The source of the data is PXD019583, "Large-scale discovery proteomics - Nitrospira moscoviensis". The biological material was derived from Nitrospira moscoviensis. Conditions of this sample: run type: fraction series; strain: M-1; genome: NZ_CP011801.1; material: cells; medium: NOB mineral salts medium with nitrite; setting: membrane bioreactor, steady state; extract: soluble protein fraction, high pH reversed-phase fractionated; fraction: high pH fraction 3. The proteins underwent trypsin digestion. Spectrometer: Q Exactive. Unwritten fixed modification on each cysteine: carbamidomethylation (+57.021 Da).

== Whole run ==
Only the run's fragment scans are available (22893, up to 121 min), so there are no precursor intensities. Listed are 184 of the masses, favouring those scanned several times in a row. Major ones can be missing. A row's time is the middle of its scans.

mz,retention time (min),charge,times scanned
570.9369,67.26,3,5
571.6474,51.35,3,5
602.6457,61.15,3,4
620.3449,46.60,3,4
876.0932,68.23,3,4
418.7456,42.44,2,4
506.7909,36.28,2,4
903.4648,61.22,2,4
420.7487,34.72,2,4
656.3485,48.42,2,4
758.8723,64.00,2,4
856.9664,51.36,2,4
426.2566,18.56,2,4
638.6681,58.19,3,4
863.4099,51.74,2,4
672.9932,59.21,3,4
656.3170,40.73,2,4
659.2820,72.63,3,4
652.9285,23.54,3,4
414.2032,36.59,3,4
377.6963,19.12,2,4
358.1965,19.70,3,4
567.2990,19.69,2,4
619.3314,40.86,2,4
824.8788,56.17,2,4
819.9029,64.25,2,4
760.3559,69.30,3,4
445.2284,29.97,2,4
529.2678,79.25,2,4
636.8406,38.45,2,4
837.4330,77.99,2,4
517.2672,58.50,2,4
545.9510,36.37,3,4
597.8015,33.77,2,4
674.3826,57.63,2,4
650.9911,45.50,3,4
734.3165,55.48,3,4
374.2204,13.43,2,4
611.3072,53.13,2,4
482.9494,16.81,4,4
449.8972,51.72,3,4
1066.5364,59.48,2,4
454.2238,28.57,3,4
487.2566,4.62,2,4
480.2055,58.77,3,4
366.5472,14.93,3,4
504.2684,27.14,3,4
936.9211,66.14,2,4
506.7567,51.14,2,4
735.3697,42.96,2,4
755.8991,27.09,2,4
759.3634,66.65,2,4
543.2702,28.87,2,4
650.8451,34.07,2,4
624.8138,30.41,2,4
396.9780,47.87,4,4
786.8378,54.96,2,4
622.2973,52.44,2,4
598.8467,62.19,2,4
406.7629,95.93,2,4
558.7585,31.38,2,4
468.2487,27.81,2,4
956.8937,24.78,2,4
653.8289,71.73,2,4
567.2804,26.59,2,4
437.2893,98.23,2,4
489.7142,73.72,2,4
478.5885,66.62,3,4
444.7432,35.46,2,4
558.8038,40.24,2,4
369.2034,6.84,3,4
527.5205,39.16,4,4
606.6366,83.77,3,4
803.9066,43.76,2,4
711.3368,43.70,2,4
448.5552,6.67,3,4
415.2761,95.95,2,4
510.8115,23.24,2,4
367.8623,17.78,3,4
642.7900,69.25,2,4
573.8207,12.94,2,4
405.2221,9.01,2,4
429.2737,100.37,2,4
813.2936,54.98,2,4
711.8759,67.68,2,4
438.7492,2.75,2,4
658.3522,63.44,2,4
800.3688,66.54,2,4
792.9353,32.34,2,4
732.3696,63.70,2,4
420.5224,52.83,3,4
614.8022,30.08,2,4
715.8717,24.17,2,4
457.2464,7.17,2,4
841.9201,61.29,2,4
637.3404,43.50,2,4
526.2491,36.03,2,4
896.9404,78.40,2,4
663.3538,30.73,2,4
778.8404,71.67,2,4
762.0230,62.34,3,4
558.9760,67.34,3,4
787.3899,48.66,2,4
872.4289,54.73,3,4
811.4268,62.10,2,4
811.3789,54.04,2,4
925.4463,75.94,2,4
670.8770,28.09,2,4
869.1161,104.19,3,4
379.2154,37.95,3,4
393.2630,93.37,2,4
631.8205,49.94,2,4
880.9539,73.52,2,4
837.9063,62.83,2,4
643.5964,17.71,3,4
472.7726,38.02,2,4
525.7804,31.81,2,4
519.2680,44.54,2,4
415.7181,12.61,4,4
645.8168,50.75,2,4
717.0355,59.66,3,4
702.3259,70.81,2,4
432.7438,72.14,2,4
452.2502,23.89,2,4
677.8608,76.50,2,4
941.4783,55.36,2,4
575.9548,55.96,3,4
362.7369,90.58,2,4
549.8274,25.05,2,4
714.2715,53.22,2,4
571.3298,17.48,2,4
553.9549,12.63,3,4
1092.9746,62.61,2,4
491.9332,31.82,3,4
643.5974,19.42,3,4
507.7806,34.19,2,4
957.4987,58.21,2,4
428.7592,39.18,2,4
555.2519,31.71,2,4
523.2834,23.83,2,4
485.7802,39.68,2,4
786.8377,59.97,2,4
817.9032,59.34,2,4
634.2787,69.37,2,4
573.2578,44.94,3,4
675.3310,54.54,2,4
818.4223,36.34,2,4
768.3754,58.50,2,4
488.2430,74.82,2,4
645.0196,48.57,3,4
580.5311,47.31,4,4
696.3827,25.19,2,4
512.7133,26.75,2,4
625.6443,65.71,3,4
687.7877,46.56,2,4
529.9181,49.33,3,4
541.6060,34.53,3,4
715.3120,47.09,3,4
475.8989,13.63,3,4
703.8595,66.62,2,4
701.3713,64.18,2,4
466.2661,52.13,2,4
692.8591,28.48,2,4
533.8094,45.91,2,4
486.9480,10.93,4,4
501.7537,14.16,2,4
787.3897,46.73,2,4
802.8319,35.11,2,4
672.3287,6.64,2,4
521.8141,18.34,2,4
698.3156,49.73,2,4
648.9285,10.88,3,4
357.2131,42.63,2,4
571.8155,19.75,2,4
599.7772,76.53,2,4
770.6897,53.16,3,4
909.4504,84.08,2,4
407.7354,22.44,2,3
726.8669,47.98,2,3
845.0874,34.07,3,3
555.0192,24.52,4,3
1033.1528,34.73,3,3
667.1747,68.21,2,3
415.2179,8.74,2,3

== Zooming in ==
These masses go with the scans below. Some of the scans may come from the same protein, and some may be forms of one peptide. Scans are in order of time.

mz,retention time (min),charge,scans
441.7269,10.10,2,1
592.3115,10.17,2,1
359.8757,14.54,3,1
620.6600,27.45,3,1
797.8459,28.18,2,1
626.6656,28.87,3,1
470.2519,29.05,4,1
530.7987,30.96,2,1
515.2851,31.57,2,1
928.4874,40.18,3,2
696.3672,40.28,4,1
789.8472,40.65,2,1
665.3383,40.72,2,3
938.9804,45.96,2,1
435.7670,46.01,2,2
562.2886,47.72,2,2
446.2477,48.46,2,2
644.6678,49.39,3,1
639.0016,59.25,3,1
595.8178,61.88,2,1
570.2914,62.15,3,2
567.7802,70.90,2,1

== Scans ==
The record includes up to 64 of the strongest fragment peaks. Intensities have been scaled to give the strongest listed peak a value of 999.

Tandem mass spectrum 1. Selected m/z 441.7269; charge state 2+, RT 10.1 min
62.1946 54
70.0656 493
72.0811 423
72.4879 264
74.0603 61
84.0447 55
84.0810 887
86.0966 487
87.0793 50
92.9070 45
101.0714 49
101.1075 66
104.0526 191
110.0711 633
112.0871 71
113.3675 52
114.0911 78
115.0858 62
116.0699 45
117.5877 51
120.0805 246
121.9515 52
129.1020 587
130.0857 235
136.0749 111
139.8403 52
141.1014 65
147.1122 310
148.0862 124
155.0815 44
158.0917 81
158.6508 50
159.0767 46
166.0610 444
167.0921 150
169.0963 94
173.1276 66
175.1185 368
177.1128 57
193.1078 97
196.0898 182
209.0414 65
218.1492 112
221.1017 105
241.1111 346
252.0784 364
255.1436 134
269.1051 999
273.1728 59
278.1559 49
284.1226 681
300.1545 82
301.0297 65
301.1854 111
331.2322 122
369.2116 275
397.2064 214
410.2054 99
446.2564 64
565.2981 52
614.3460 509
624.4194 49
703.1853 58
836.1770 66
Ranked matches:
1. MHPADIAK, probability 99%
Protein: Magnesium transporter MgtE (mgtE, A0A0K2GGS2)
Fragment ions: {"70.0656": "Imm-P", "84.0810": "Imm-K-NH3", "86.0966": "Imm-L/I", "101.1075": "Imm-K", "104.0526": "Imm-M", "110.0711": "Imm-H", "129.1020": "y1-H2O", "130.0857": "y1-NH3", "147.1122": "y1", "218.1492": "y2", "241.1111": "a2", "269.1051": "b2", "284.1226": "internal PAD", "300.1545": "internal ADI", "331.2322": "y3", "397.2064": "internal PADI", "446.2564": "y4", "614.3460": "y6"}

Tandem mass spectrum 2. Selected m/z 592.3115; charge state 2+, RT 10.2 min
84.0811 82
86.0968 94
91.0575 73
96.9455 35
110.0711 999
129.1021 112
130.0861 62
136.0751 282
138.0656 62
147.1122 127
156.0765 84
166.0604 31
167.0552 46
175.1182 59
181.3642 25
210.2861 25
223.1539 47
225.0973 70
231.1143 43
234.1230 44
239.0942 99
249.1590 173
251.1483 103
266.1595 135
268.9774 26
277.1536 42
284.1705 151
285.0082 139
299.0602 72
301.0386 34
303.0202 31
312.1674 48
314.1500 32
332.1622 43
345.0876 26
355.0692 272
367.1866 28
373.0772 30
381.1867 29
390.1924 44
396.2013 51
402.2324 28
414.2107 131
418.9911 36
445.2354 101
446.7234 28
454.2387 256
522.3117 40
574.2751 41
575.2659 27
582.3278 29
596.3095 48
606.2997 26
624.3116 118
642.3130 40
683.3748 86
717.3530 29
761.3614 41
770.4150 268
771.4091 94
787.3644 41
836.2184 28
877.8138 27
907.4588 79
Ranked matches:
1. YLHSTGQLHK, probability 99%
Protein: Glucose-6-phosphate isomerase (NITMOv2_0275, A0A0K2G769)
Fragment ions: {"84.0811": "Imm-K-NH3", "86.0968": "Imm-L/I", "110.0711": "Imm-H", "129.1021": "y1-H2O", "130.0861": "y1-NH3", "136.0751": "Imm-Y", "147.1122": "y1", "223.1539": "internal LH-CO", "225.0973": "internal HS", "249.1590": "a2", "251.1483": "internal LH", "266.1595": "y2-H2O", "277.1536": "b2", "284.1705": "y2", "396.2013": "b3-H2O", "414.2107": "b3", "445.2354": "y8-H2O 2+", "454.2387": "y8 2+", "582.3278": "y5", "683.3748": "y6", "770.4150": "y7", "787.3644": "b7", "907.4588": "y8"}

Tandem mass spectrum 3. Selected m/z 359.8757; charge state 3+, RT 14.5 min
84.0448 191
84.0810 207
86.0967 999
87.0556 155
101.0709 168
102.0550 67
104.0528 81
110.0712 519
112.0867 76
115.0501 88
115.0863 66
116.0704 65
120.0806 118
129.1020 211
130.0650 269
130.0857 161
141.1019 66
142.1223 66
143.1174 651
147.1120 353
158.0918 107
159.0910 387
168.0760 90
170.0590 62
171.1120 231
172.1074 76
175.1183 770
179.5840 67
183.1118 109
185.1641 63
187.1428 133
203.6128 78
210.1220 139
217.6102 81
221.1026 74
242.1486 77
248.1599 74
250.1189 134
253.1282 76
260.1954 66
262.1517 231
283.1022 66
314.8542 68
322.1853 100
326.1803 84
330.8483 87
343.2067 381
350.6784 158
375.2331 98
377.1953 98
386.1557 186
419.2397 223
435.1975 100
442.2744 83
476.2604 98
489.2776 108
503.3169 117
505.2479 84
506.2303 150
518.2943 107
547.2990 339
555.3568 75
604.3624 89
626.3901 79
Ranked matches:
1. QVSHAIVPAR, probability 99%
Protein: Glucose-6-phosphate isomerase (NITMOv2_0275, A0A0K2G769)
Fragment ions: {"84.0448": "Imm-Q-NH3", "86.0967": "Imm-L/I", "101.0709": "a1", "110.0712": "Imm-H", "112.0867": "Imm-R-NH3", "158.0918": "y1-NH3", "172.1074": "y3 2+", "175.1183": "y1", "210.1220": "b2-H2O", "217.6102": "b4-H2O 2+", "253.1282": "b5-H2O 2+", "322.1853": "internal HAI", "326.1803": "y3-NH3", "343.2067": "y3", "435.1975": "b4-NH3", "442.2744": "y4", "505.2479": "b5-H2O", "506.2303": "b5-NH3", "555.3568": "y5", "626.3901": "y6"}

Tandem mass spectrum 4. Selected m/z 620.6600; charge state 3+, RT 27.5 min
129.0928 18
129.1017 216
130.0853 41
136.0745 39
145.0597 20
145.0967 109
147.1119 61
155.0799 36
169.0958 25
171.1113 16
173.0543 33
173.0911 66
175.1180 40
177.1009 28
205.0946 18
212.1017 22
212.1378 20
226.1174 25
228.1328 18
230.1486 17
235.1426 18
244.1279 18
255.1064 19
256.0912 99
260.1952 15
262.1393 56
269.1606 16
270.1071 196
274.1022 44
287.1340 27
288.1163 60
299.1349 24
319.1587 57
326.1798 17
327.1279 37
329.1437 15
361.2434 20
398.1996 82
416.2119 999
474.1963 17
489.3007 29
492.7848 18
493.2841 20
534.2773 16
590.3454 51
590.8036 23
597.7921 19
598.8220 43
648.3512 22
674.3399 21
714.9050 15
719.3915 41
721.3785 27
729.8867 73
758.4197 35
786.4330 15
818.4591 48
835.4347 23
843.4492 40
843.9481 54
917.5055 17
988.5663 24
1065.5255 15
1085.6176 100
Ranked matches:
1. GDTASGGTKPAVVETGATIK, probability 99%
Protein: Elongation factor P (efp, A0A0K2GC09)
Fragment ions: {"129.1017": "y1-H2O", "130.0853": "y1-NH3", "145.0597": "a2", "147.1119": "y1", "173.0543": "b2", "256.0912": "b3-H2O", "260.1952": "y2", "270.1071": "internal DTA-H2O", "274.1022": "b3", "288.1163": "internal DTA", "327.1279": "b4-H2O", "361.2434": "y3", "489.3007": "y5", "590.3454": "y6", "714.9050": "y15 2+", "719.3915": "y7", "758.4197": "y16 2+", "818.4591": "y8", "988.5663": "y10", "1085.6176": "y11"}

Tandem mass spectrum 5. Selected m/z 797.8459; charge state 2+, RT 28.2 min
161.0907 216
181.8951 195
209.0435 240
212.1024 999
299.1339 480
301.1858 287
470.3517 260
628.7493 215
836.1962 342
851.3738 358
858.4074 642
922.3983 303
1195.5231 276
Ranked matches:
1. TSPNSWAETNM[+15.9949]QGR, probability 60%
2. something unlisted, probability 40%
Protein: Uncharacterized protein (NITMOv2_1173, A0A0K2G9R6), if the peptide is right
Fragment ions: {"161.0907": "a2", "299.1339": "internal SPN", "851.3738": "y7", "858.4074": "y8-CH4SO", "922.3983": "y8", "1195.5231": "y10"}

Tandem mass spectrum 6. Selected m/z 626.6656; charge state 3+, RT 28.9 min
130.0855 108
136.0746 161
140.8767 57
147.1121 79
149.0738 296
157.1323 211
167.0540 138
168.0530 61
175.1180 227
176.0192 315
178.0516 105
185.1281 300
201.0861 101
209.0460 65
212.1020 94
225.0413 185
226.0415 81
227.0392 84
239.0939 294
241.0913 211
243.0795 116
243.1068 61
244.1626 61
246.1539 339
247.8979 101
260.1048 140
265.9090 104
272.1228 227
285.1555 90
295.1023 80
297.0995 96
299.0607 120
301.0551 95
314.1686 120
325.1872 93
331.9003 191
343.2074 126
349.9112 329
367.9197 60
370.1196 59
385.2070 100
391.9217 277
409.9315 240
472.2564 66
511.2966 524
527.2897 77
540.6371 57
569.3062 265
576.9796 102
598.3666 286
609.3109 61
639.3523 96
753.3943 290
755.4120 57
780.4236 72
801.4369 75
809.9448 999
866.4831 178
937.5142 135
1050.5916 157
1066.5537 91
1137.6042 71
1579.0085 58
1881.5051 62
Ranked matches:
1. MQPIERPVETKPPEAR, probability 90%
Protein: Magnesium transporter MgtE (mgtE, A0A0K2GGS2)
Fragment ions: {"175.1180": "y1", "243.0795": "b2-NH3", "246.1539": "y2", "260.1048": "b2", "285.1555": "y5 2+", "472.2564": "y4", "569.3062": "y5", "780.4236": "y7-H2O", "801.4369": "y14-NH3 2+", "809.9448": "y14 2+"}
Likely also present: IAEALNQPAPAR (2+), giving b2 185.1281, b3 314.1686, y3 343.2074, b4 385.2070, y5 511.2966, y6 639.3523, y7 753.3943, y8 866.4831, y9 937.5142, y10 1066.5537

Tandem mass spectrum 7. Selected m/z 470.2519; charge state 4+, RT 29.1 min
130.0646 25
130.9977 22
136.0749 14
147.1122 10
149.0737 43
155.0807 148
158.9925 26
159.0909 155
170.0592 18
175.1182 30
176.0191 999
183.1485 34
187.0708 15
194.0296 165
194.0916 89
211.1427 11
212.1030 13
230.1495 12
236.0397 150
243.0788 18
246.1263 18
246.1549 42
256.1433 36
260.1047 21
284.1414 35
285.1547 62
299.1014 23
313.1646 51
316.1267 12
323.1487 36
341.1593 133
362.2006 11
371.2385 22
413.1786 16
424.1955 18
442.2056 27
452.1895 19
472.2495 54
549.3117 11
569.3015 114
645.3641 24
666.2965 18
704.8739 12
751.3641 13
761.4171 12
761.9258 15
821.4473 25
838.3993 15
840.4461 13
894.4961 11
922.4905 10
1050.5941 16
The same neutral mass as scan 6, at another charge and at about the same time. Recurring here: that scan's b2, y1, y2, y4, y5 and y5 2+.
Ranked matches:
1. MQPIERPVETKPPEAR, probability 90%
Protein: Magnesium transporter MgtE (mgtE, A0A0K2GGS2)
Fragment ions: {"175.1182": "y1", "243.0788": "b2-NH3", "246.1549": "y2", "260.1047": "b2", "285.1547": "y5 2+", "472.2495": "y4", "569.3015": "y5", "704.8739": "y12 2+", "761.4171": "y13 2+", "761.9258": "y13 2+ isotope"}

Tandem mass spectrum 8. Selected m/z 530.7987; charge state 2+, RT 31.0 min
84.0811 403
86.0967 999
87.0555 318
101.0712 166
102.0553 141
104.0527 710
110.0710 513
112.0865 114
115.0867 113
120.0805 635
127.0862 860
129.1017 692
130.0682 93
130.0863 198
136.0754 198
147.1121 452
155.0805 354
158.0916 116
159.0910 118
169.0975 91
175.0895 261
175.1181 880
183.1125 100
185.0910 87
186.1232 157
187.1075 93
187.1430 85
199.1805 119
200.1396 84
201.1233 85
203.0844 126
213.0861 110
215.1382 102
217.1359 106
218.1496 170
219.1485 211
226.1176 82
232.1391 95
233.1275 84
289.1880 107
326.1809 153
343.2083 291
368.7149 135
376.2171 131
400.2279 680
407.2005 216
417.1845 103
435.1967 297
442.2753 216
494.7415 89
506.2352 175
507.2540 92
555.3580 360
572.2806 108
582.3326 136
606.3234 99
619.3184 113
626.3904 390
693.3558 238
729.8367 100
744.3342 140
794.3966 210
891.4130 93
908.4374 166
Compared with scan 3, this peptide measures about 17.02 Da lighter. Recurring here: that scan's y1, y3, y4, y5 and y6.
Ranked matches:
1. [-17.0265]-QVSHAIVPAR, probability 99%
Protein: Glucose-6-phosphate isomerase (NITMOv2_0275, A0A0K2G769)
Fragment ions: {"86.0967": "Imm-L/I", "101.0712": "Imm-Q", "110.0710": "Imm-H", "112.0865": "Imm-R-NH3", "158.0916": "y1-NH3", "175.1181": "y1", "183.1125": "a2", "326.1809": "y3-NH3", "343.2083": "y3", "407.2005": "a4", "417.1845": "b4-H2O", "435.1967": "b4", "442.2753": "y4", "506.2352": "b5", "555.3580": "y5", "619.3184": "b6", "626.3904": "y6"}

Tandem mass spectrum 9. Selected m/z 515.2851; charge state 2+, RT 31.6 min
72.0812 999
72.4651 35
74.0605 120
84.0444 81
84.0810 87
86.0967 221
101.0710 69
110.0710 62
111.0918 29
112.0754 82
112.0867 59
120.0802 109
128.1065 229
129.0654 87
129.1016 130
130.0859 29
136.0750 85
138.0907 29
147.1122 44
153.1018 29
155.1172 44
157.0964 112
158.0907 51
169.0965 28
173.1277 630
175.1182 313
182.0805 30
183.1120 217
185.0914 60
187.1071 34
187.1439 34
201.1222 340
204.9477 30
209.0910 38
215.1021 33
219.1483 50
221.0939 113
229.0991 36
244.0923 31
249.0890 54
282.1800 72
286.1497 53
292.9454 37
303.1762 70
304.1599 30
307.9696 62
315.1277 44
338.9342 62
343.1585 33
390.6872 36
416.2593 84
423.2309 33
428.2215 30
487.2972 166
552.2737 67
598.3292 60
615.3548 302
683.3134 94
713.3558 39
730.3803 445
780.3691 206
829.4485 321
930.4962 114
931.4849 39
Ranked matches:
1. VTVDQALQR, probability 99%
Protein: PurE domain-containing protein (NITMOv2_0481, A0A0K2G8K9)
Fragment ions: {"72.0812": "Imm-V", "74.0605": "Imm-T", "84.0444": "Imm-Q-NH3", "86.0967": "Imm-L/I", "101.0710": "Imm-Q", "112.0867": "Imm-R-NH3", "158.0907": "y1-NH3", "173.1277": "a2", "175.1182": "y1", "183.1120": "b2-H2O", "187.1071": "internal VD-CO", "201.1222": "b2", "215.1021": "internal VD", "244.0923": "internal DQ", "282.1800": "b3-H2O", "286.1497": "y2-NH3", "303.1762": "y2", "315.1277": "internal DQA", "343.1585": "internal VDQ", "416.2593": "y3", "487.2972": "y4", "598.3292": "y5-NH3", "615.3548": "y5", "713.3558": "y6-NH3", "730.3803": "y6", "829.4485": "y7", "930.4962": "y8"}

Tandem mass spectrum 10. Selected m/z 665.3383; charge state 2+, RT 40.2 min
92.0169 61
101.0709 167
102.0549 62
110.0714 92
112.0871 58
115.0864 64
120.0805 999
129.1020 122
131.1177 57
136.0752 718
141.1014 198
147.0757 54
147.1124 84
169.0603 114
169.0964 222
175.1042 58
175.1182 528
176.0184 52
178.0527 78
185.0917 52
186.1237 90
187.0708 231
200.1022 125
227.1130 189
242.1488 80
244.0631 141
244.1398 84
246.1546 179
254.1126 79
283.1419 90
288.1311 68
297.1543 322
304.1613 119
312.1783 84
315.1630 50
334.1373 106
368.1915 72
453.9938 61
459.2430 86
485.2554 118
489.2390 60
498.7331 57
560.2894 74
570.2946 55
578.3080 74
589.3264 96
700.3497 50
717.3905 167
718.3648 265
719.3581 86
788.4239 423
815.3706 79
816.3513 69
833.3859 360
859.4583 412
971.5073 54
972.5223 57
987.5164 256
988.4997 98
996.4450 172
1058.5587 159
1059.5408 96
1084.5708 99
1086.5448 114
Ranked matches:
1. SSPAQAAQELTAR, probability 99%
Protein: Glucose-6-phosphate isomerase (NITMOv2_0275, A0A0K2G769)
Fragment ions: {"101.0709": "Imm-Q", "102.0549": "Imm-E", "112.0871": "Imm-R-NH3", "147.0757": "a2", "175.1182": "y1", "246.1546": "y2", "254.1126": "b3-H2O", "297.1543": "internal PAQ", "368.1915": "internal PAQA", "485.2554": "y9-H2O 2+", "578.3080": "y11 2+", "589.3264": "y5", "717.3905": "y6", "788.4239": "y7", "859.4583": "y8", "987.5164": "y9", "1058.5587": "y10"}

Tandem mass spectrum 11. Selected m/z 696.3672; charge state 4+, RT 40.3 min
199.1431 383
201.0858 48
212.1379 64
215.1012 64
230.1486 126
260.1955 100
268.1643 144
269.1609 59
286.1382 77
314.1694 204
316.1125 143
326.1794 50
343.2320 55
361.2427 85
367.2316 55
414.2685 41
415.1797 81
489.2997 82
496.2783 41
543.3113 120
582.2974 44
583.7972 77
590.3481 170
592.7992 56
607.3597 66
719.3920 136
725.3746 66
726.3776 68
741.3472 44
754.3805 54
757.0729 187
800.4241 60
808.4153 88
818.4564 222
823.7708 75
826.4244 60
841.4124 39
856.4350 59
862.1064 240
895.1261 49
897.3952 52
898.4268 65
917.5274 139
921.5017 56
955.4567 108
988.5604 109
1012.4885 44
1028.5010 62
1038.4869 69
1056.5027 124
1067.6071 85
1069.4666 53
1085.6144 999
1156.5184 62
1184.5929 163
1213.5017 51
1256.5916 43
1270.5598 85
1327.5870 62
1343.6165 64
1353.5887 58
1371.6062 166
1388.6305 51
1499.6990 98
Against scan 4, the neutral mass is about 922.48 Da heavier. The peaks in common include that scan's y2, y3, y5, y6, y7, y8, y10 and y11.
Ranked matches:
1. VVDAEPGVRGDTASGGTKPAVVETGATIK, probability 99%
Protein: Elongation factor P (efp, A0A0K2GC09)
Fragment ions: {"199.1431": "b2", "201.0858": "internal AE", "212.1379": "internal TK-H2O", "215.1012": "internal VD", "230.1486": "internal TK", "260.1955": "y2", "268.1643": "internal PAV", "286.1382": "internal VDA", "314.1694": "b3", "316.1125": "internal DAE", "343.2320": "y3-H2O", "361.2427": "y3", "367.2316": "internal PAVV", "414.2685": "y4-H2O", "415.1797": "internal VDAE", "489.2997": "y5", "543.3113": "y11 2+", "582.2974": "internal PGVRGD", "590.3481": "y6", "607.3597": "y12 2+", "719.3920": "y7", "757.0729": "y24 3+", "818.4564": "y8", "823.7708": "y26 3+", "862.1064": "y27 3+", "895.1261": "y28 3+", "917.5274": "y9", "988.5604": "y10", "1067.6071": "y11-H2O", "1085.6144": "y11"}

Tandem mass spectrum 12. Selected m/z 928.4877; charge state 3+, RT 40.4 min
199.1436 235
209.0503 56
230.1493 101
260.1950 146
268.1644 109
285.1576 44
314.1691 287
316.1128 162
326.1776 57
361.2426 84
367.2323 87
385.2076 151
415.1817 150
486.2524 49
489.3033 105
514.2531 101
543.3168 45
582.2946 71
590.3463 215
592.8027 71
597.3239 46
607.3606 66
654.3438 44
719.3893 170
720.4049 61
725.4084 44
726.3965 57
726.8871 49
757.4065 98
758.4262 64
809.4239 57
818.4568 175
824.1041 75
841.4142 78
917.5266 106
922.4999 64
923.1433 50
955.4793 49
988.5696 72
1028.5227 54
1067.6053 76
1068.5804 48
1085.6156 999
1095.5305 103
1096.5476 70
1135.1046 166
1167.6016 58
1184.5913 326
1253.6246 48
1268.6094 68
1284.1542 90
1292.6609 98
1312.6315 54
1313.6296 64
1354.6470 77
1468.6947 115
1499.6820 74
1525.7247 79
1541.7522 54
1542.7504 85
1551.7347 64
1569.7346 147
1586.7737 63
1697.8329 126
Ranked matches:
1. VVDAEPGVRGDTASGGTKPAVVETGATIK isolated at M+1, probability 99%
Protein: Elongation factor P (efp, A0A0K2GC09)
Fragment ions: {"199.1436": "b2", "230.1493": "internal TK", "260.1950": "y2", "268.1644": "internal PAV", "314.1691": "b3", "316.1128": "internal DAE", "361.2426": "y3", "367.2323": "internal PAVV", "385.2076": "b4", "415.1817": "internal VDAE", "486.2524": "a5", "489.3033": "y5", "514.2531": "b5", "543.3168": "y11 2+", "582.2946": "internal PGVRGD", "590.3463": "y6", "597.3239": "internal PAVVET", "607.3606": "y12 2+", "719.3893": "y7", "758.4262": "y16 2+", "818.4568": "y8", "917.5266": "y9", "988.5696": "y10", "1067.6053": "y11-H2O", "1068.5804": "y11-NH3", "1085.6156": "y11", "1095.5305": "b11", "1135.1046": "y24 2+", "1253.6246": "b27-NH3 2+", "1284.1542": "y27-NH3 2+", "1292.6609": "y27 2+", "1354.6470": "b14", "1468.6947": "b16", "1541.7522": "a17", "1542.7504": "a17 isotope", "1551.7347": "b17-H2O", "1569.7346": "b17", "1697.8329": "b18"}

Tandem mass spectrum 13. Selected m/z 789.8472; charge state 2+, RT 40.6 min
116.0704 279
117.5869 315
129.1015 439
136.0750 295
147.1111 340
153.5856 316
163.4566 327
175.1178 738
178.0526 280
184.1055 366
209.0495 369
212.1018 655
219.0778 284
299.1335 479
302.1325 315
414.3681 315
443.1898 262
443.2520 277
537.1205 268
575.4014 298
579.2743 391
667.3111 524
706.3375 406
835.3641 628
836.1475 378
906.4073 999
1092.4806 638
Ranked matches:
1. TSPNSWAETNMQGR, probability 90%
Protein: Uncharacterized protein (NITMOv2_1173, A0A0K2G9R6)
Fragment ions: {"175.1178": "y1", "299.1335": "internal SPN", "302.1325": "internal AET", "706.3375": "y6", "835.3641": "y7", "906.4073": "y8", "1092.4806": "y9"}

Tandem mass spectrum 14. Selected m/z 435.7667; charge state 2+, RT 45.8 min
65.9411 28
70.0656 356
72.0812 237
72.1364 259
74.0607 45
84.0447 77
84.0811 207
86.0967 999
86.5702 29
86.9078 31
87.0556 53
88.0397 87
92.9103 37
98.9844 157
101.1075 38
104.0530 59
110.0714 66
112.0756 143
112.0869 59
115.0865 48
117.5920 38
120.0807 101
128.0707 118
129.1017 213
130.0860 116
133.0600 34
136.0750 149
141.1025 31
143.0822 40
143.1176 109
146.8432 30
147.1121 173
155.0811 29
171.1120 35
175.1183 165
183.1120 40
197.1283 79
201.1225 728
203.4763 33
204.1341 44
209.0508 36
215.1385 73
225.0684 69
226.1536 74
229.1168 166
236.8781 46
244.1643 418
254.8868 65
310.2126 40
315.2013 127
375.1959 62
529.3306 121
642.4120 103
Ranked matches:
1. DLITIAPK, probability 99%
Protein: Uncharacterized protein (NITMOv2_1173, A0A0K2G9R6)
Fragment ions: {"70.0656": "Imm-P", "74.0607": "Imm-T", "84.0811": "Imm-K-NH3", "86.0967": "Imm-L/I", "88.0397": "a1", "101.1075": "Imm-K", "129.1017": "y1-H2O", "130.0860": "y1-NH3", "147.1121": "y1", "197.1283": "internal IT-H2O", "201.1225": "a2", "215.1385": "internal IT", "226.1536": "y2-H2O", "229.1168": "b2", "244.1643": "y2", "315.2013": "y3", "529.3306": "y5", "642.4120": "y6"}

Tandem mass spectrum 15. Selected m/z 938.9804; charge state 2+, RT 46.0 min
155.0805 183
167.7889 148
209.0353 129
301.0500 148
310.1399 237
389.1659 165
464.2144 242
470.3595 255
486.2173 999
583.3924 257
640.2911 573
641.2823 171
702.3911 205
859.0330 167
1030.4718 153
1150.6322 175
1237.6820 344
Ranked matches:
1. KPVPADTTQIVSPGPPDAS, probability 60%
2. something unlisted, probability 40%
Protein: Integral membrane protein (NITMOv2_0606, A0A0K2G8W2), if the peptide is right
Fragment ions: {"155.0805": "internal PG", "310.1399": "internal PPD", "389.1659": "y4", "464.2144": "internal PGPPD", "486.2173": "y5", "640.2911": "y7", "1150.6322": "b11", "1237.6820": "b12"}

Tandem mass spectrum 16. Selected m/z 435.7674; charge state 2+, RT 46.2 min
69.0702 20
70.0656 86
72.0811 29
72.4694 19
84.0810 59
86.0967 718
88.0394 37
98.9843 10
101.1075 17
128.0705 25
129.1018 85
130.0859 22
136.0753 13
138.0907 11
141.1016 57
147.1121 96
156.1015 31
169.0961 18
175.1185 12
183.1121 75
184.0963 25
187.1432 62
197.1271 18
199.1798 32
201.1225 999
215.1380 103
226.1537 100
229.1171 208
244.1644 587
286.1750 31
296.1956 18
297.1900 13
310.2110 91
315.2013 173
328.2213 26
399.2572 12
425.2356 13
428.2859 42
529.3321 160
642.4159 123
Same precursor as scan 14 and at about the same time. Shared peaks include scan 14's b2, y1, y2, y3, y5 and y6.
Ranked matches:
1. DLITIAPK, probability 99%
Protein: Uncharacterized protein (NITMOv2_1173, A0A0K2G9R6)
Fragment ions: {"70.0656": "Imm-P", "84.0810": "Imm-K-NH3", "86.0967": "Imm-L/I", "88.0394": "a1", "101.1075": "Imm-K", "129.1018": "y1-H2O", "130.0859": "y1-NH3", "141.1016": "internal AP-CO", "147.1121": "y1", "169.0961": "internal AP", "187.1432": "internal IT-CO", "197.1271": "internal IT-H2O", "201.1225": "a2", "215.1380": "internal IT", "226.1537": "y2-H2O", "229.1171": "b2", "244.1644": "y2", "286.1750": "internal TIA", "297.1900": "y3-H2O", "310.2110": "internal LIT-H2O", "315.2013": "y3", "328.2213": "internal LIT", "399.2572": "internal ITIA", "425.2356": "b4-H2O", "428.2859": "y4", "529.3321": "y5", "642.4159": "y6"}

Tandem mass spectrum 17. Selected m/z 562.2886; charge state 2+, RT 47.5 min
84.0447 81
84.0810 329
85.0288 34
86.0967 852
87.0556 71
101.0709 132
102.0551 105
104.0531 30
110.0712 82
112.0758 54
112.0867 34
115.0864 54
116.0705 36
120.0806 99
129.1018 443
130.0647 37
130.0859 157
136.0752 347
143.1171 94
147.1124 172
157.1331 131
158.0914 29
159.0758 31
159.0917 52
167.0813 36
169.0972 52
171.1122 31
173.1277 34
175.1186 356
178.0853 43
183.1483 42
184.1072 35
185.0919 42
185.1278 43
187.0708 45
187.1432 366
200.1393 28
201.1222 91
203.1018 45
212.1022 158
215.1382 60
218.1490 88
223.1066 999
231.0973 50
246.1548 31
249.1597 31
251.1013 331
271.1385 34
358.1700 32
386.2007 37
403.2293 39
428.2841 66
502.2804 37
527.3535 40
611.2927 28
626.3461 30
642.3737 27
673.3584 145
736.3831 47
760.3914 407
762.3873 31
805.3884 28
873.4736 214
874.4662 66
Ranked matches:
1. SYLSGNVLDR, probability 99%
Protein: Elongation factor P (efp, A0A0K2GC09)
Fragment ions: {"86.0967": "Imm-L/I", "87.0556": "Imm-N", "112.0867": "Imm-R-NH3", "136.0752": "Imm-Y", "158.0914": "y1-NH3", "173.1277": "internal LS-CO", "175.1186": "y1", "201.1222": "internal LS", "223.1066": "a2", "251.1013": "b2", "271.1385": "internal GNV", "358.1700": "internal SGNV", "386.2007": "y3-NH3", "403.2293": "y3", "673.3584": "y6", "760.3914": "y7", "873.4736": "y8"}

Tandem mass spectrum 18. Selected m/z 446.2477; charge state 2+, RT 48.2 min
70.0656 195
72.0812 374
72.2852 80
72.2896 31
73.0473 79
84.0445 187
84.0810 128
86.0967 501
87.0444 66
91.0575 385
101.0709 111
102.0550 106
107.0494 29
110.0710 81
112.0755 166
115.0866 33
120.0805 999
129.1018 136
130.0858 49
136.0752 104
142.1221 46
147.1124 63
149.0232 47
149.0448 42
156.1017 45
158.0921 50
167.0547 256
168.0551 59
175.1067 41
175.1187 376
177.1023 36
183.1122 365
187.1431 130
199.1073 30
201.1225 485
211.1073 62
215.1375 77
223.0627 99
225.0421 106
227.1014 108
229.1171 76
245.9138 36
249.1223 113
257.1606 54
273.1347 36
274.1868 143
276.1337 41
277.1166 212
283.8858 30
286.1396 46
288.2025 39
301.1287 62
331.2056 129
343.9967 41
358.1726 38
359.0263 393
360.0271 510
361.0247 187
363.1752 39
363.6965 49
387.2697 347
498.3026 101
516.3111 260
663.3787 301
Ranked matches:
1. EVFELVR, probability 99%
Protein: Magnesium transporter MgtE (mgtE, A0A0K2GGS2)
Fragment ions: {"72.0812": "Imm-V", "84.0445": "Imm-E-H2O", "86.0967": "Imm-L/I", "102.0550": "a1", "120.0805": "Imm-F", "158.0921": "y1-NH3", "175.1187": "y1", "201.1225": "a2", "211.1073": "b2-H2O", "229.1171": "b2", "249.1223": "internal FE-CO", "257.1606": "y2-NH3", "274.1868": "y2", "277.1166": "internal FE", "358.1726": "b3-H2O", "387.2697": "y3", "498.3026": "y4-H2O", "516.3111": "y4", "663.3787": "y5"}

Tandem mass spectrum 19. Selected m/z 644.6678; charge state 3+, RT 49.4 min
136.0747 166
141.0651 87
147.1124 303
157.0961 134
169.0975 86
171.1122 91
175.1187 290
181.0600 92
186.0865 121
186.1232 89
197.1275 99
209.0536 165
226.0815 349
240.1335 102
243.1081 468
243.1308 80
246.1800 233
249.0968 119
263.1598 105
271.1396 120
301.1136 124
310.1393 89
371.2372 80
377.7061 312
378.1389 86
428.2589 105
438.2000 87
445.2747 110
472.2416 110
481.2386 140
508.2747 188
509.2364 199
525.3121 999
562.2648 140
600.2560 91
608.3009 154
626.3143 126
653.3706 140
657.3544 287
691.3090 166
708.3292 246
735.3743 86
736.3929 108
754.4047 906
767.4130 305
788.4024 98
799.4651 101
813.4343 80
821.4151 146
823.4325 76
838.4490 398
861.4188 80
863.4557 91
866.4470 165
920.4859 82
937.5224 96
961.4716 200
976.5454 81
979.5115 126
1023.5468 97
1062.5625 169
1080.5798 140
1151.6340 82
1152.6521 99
Ranked matches:
1. NQLGENADLLKENM[+15.9949]VVK isolated at M+1, probability 90%
Protein: Elongation factor P (efp, A0A0K2GC09)
Fragment ions: {"147.1124": "y1", "226.0815": "b2-NH3", "243.1081": "b2", "246.1800": "y2", "735.3743": "y6", "788.4024": "y14 2+", "799.4651": "y7-CH4SO", "863.4557": "y7", "976.5454": "y8"}

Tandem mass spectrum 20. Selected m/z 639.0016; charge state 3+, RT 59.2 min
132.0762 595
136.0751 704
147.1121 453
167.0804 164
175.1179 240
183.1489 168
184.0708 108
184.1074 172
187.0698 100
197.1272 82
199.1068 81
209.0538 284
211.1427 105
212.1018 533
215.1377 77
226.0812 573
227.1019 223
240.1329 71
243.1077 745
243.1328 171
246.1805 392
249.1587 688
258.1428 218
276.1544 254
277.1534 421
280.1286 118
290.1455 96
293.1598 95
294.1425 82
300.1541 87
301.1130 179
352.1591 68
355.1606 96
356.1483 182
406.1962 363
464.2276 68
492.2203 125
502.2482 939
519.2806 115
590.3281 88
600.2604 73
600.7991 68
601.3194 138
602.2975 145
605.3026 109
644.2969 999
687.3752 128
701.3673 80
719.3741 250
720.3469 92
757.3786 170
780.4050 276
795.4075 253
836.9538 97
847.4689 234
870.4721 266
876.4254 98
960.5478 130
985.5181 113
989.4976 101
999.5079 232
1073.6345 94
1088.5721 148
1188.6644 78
Ranked matches:
1. NQLGENADLLKENMVVK, probability 99%
Protein: Elongation factor P (efp, A0A0K2GC09)
Fragment ions: {"147.1121": "y1", "226.0812": "b2-NH3", "243.1077": "b2", "246.1805": "y2", "300.1541": "internal LGE", "301.1130": "internal GEN", "590.3281": "y5", "687.3752": "y12 2+", "701.3673": "y6-H2O", "719.3741": "y6", "780.4050": "y14 2+", "836.9538": "y15 2+", "847.4689": "y7", "876.4254": "b16-NH3 2+", "960.5478": "y8", "1073.6345": "y9", "1188.6644": "y10"}
Likely also present: YLELIPQEDR (2+), giving y1 175.1179, b2 277.1534, y2 290.1455, b3 406.1962, b4 519.2806, y5 644.2969, y6 757.3786, y8 999.5079

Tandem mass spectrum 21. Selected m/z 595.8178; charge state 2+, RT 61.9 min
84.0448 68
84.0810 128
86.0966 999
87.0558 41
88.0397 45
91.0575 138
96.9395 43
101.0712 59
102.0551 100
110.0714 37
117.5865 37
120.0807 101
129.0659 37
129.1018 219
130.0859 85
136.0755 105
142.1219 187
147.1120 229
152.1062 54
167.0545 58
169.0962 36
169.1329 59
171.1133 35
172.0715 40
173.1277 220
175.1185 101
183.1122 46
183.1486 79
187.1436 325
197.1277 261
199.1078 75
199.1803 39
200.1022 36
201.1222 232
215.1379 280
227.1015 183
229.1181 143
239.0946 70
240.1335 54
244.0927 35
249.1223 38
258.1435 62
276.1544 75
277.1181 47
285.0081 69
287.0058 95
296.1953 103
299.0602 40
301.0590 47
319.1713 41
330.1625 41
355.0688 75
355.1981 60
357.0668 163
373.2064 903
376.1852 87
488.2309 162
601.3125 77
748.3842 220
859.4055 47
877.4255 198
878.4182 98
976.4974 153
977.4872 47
Ranked matches:
1. LTVEFIDPEK, probability 99%
Protein: Uncharacterized protein (NITMOv2_1173, A0A0K2G9R6)
Fragment ions: {"84.0448": "Imm-E-H2O", "84.0810": "Imm-K-NH3", "86.0966": "Imm-L/I", "88.0397": "Imm-D", "102.0551": "Imm-E", "120.0807": "Imm-F", "129.1018": "y1-H2O", "130.0859": "y1-NH3", "147.1120": "y1", "173.1277": "internal TV-CO", "183.1122": "internal TV-H2O", "187.1436": "a2", "197.1277": "b2-H2O", "199.1078": "internal PE-CO", "201.1222": "internal TV", "215.1379": "b2", "227.1015": "internal PE", "229.1181": "internal VE", "249.1223": "internal EF-CO", "258.1435": "y2-H2O", "276.1544": "y2", "277.1181": "internal EF", "296.1953": "b3-H2O", "330.1625": "internal TVE", "355.1981": "y3-H2O", "373.2064": "y3", "376.1852": "internal VEF", "488.2309": "y4", "601.3125": "y5", "748.3842": "y6", "877.4255": "y7", "976.4974": "y8"}

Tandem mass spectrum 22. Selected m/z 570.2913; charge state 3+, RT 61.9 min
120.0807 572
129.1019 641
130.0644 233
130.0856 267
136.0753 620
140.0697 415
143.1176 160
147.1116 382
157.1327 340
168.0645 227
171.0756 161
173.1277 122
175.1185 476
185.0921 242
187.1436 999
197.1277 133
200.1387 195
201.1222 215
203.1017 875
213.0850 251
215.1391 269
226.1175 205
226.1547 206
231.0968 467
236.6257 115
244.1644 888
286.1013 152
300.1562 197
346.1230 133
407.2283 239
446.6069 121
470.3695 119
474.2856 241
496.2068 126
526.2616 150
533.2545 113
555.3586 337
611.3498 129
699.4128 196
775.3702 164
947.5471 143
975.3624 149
Ranked matches:
1. TEDSTEVADILKYPK, probability 90%
Protein: Magnesium transporter MgtE (mgtE, A0A0K2GGS2)
Fragment ions: {"129.1019": "y1-H2O", "130.0856": "y1-NH3", "136.0753": "Imm-Y", "147.1116": "y1", "203.1017": "a2", "213.0850": "b2-H2O", "226.1547": "y2-H2O", "231.0968": "b2", "244.1644": "y2", "300.1562": "internal EVA", "346.1230": "b3", "407.2283": "y3", "474.2856": "y8 2+", "947.5471": "y8"}

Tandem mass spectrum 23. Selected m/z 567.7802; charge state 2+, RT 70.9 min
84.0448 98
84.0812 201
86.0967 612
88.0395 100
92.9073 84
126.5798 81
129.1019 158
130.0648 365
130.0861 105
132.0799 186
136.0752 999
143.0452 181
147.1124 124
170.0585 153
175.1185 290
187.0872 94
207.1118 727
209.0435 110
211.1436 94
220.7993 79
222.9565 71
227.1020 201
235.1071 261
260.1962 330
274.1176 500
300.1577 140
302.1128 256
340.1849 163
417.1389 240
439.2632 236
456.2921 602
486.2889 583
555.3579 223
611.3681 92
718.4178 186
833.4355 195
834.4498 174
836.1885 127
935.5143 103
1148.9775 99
Ranked matches:
1. DWDYVPLAR, probability 99%
Protein: Uncharacterized protein (NITMOv2_1173, A0A0K2G9R6)
Fragment ions: {"86.0967": "Imm-L/I", "88.0395": "a1", "136.0752": "Imm-Y", "175.1185": "y1", "211.1436": "internal PL", "274.1176": "a2", "302.1128": "b2", "417.1389": "b3", "439.2632": "y4-NH3", "456.2921": "y4", "555.3579": "y5", "718.4178": "y6"}

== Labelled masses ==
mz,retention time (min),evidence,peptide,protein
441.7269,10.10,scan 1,MHPADIAK,mgtE
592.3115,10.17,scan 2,YLHSTGQLHK,Glucose-6-phosphate isomerase (A0A0K2G769)
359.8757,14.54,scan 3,QVSHAIVPAR,Glucose-6-phosphate isomerase (A0A0K2G769)
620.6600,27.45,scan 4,GDTASGGTKPAVVETGATIK,efp
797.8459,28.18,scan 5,TSPNSWAETNM[+15.9949]QGR (uncertain),"Uncharacterized protein (A0A0K2G9R6), if the peptide is right"
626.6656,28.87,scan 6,MQPIERPVETKPPEAR,mgtE
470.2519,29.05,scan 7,MQPIERPVETKPPEAR,mgtE
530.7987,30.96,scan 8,[-17.0265]-QVSHAIVPAR,Glucose-6-phosphate isomerase (A0A0K2G769)
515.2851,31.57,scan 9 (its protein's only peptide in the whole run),VTVDQALQR,PurE domain-containing protein (A0A0K2G8K9) (rests on one peptide)
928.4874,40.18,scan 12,VVDAEPGVRGDTASGGTKPAVVETGATIK isolated at M+1,efp
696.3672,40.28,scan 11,VVDAEPGVRGDTASGGTKPAVVETGATIK,efp
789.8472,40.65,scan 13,TSPNSWAETNMQGR,Uncharacterized protein (A0A0K2G9R6)
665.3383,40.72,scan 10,SSPAQAAQELTAR,Glucose-6-phosphate isomerase (A0A0K2G769)
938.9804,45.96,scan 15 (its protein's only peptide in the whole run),KPVPADTTQIVSPGPPDAS (uncertain),"Integral membrane protein (A0A0K2G8W2), if the peptide is right (rests on one peptide)"
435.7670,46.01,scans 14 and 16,DLITIAPK,Uncharacterized protein (A0A0K2G9R6)
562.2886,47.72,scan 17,SYLSGNVLDR,efp
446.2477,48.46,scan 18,EVFELVR,mgtE
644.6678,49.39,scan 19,NQLGENADLLKENM[+15.9949]VVK isolated at M+1,efp
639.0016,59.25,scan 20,NQLGENADLLKENMVVK,efp
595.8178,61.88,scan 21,LTVEFIDPEK,Uncharacterized protein (A0A0K2G9R6)
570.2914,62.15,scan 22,TEDSTEVADILKYPK,mgtE
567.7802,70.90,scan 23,DWDYVPLAR,Uncharacterized protein (A0A0K2G9R6)

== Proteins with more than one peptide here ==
- Scans 1, 6, 7, 18 and 22: 4 peptides of Magnesium transporter MgtE (mgtE, A0A0K2GGS2). These scans cover residues 1-16, 66-73, 86-92 and 154-168 of its 486 residues.
- Scans 2, 3, 8 and 10: 3 peptides of Glucose-6-phosphate isomerase (NITMOv2_0275, A0A0K2G769). These scans cover residues 124-133, 406-418 and 464-473 of its 564 residues.
- Scans 4, 11, 12, 17, 19 and 20: 4 peptides of Elongation factor P (efp, A0A0K2GC09). These scans cover residues 43-52, 96-112 and 133-161 of its 186 residues.
- Scans 13, 14, 16, 21 and 23: 4 peptides of Uncharacterized protein (NITMOv2_1173, A0A0K2G9R6). These scans cover residues 150-159, 365-387 and 457-464 of its 507 residues. Scan 5 may belong here too.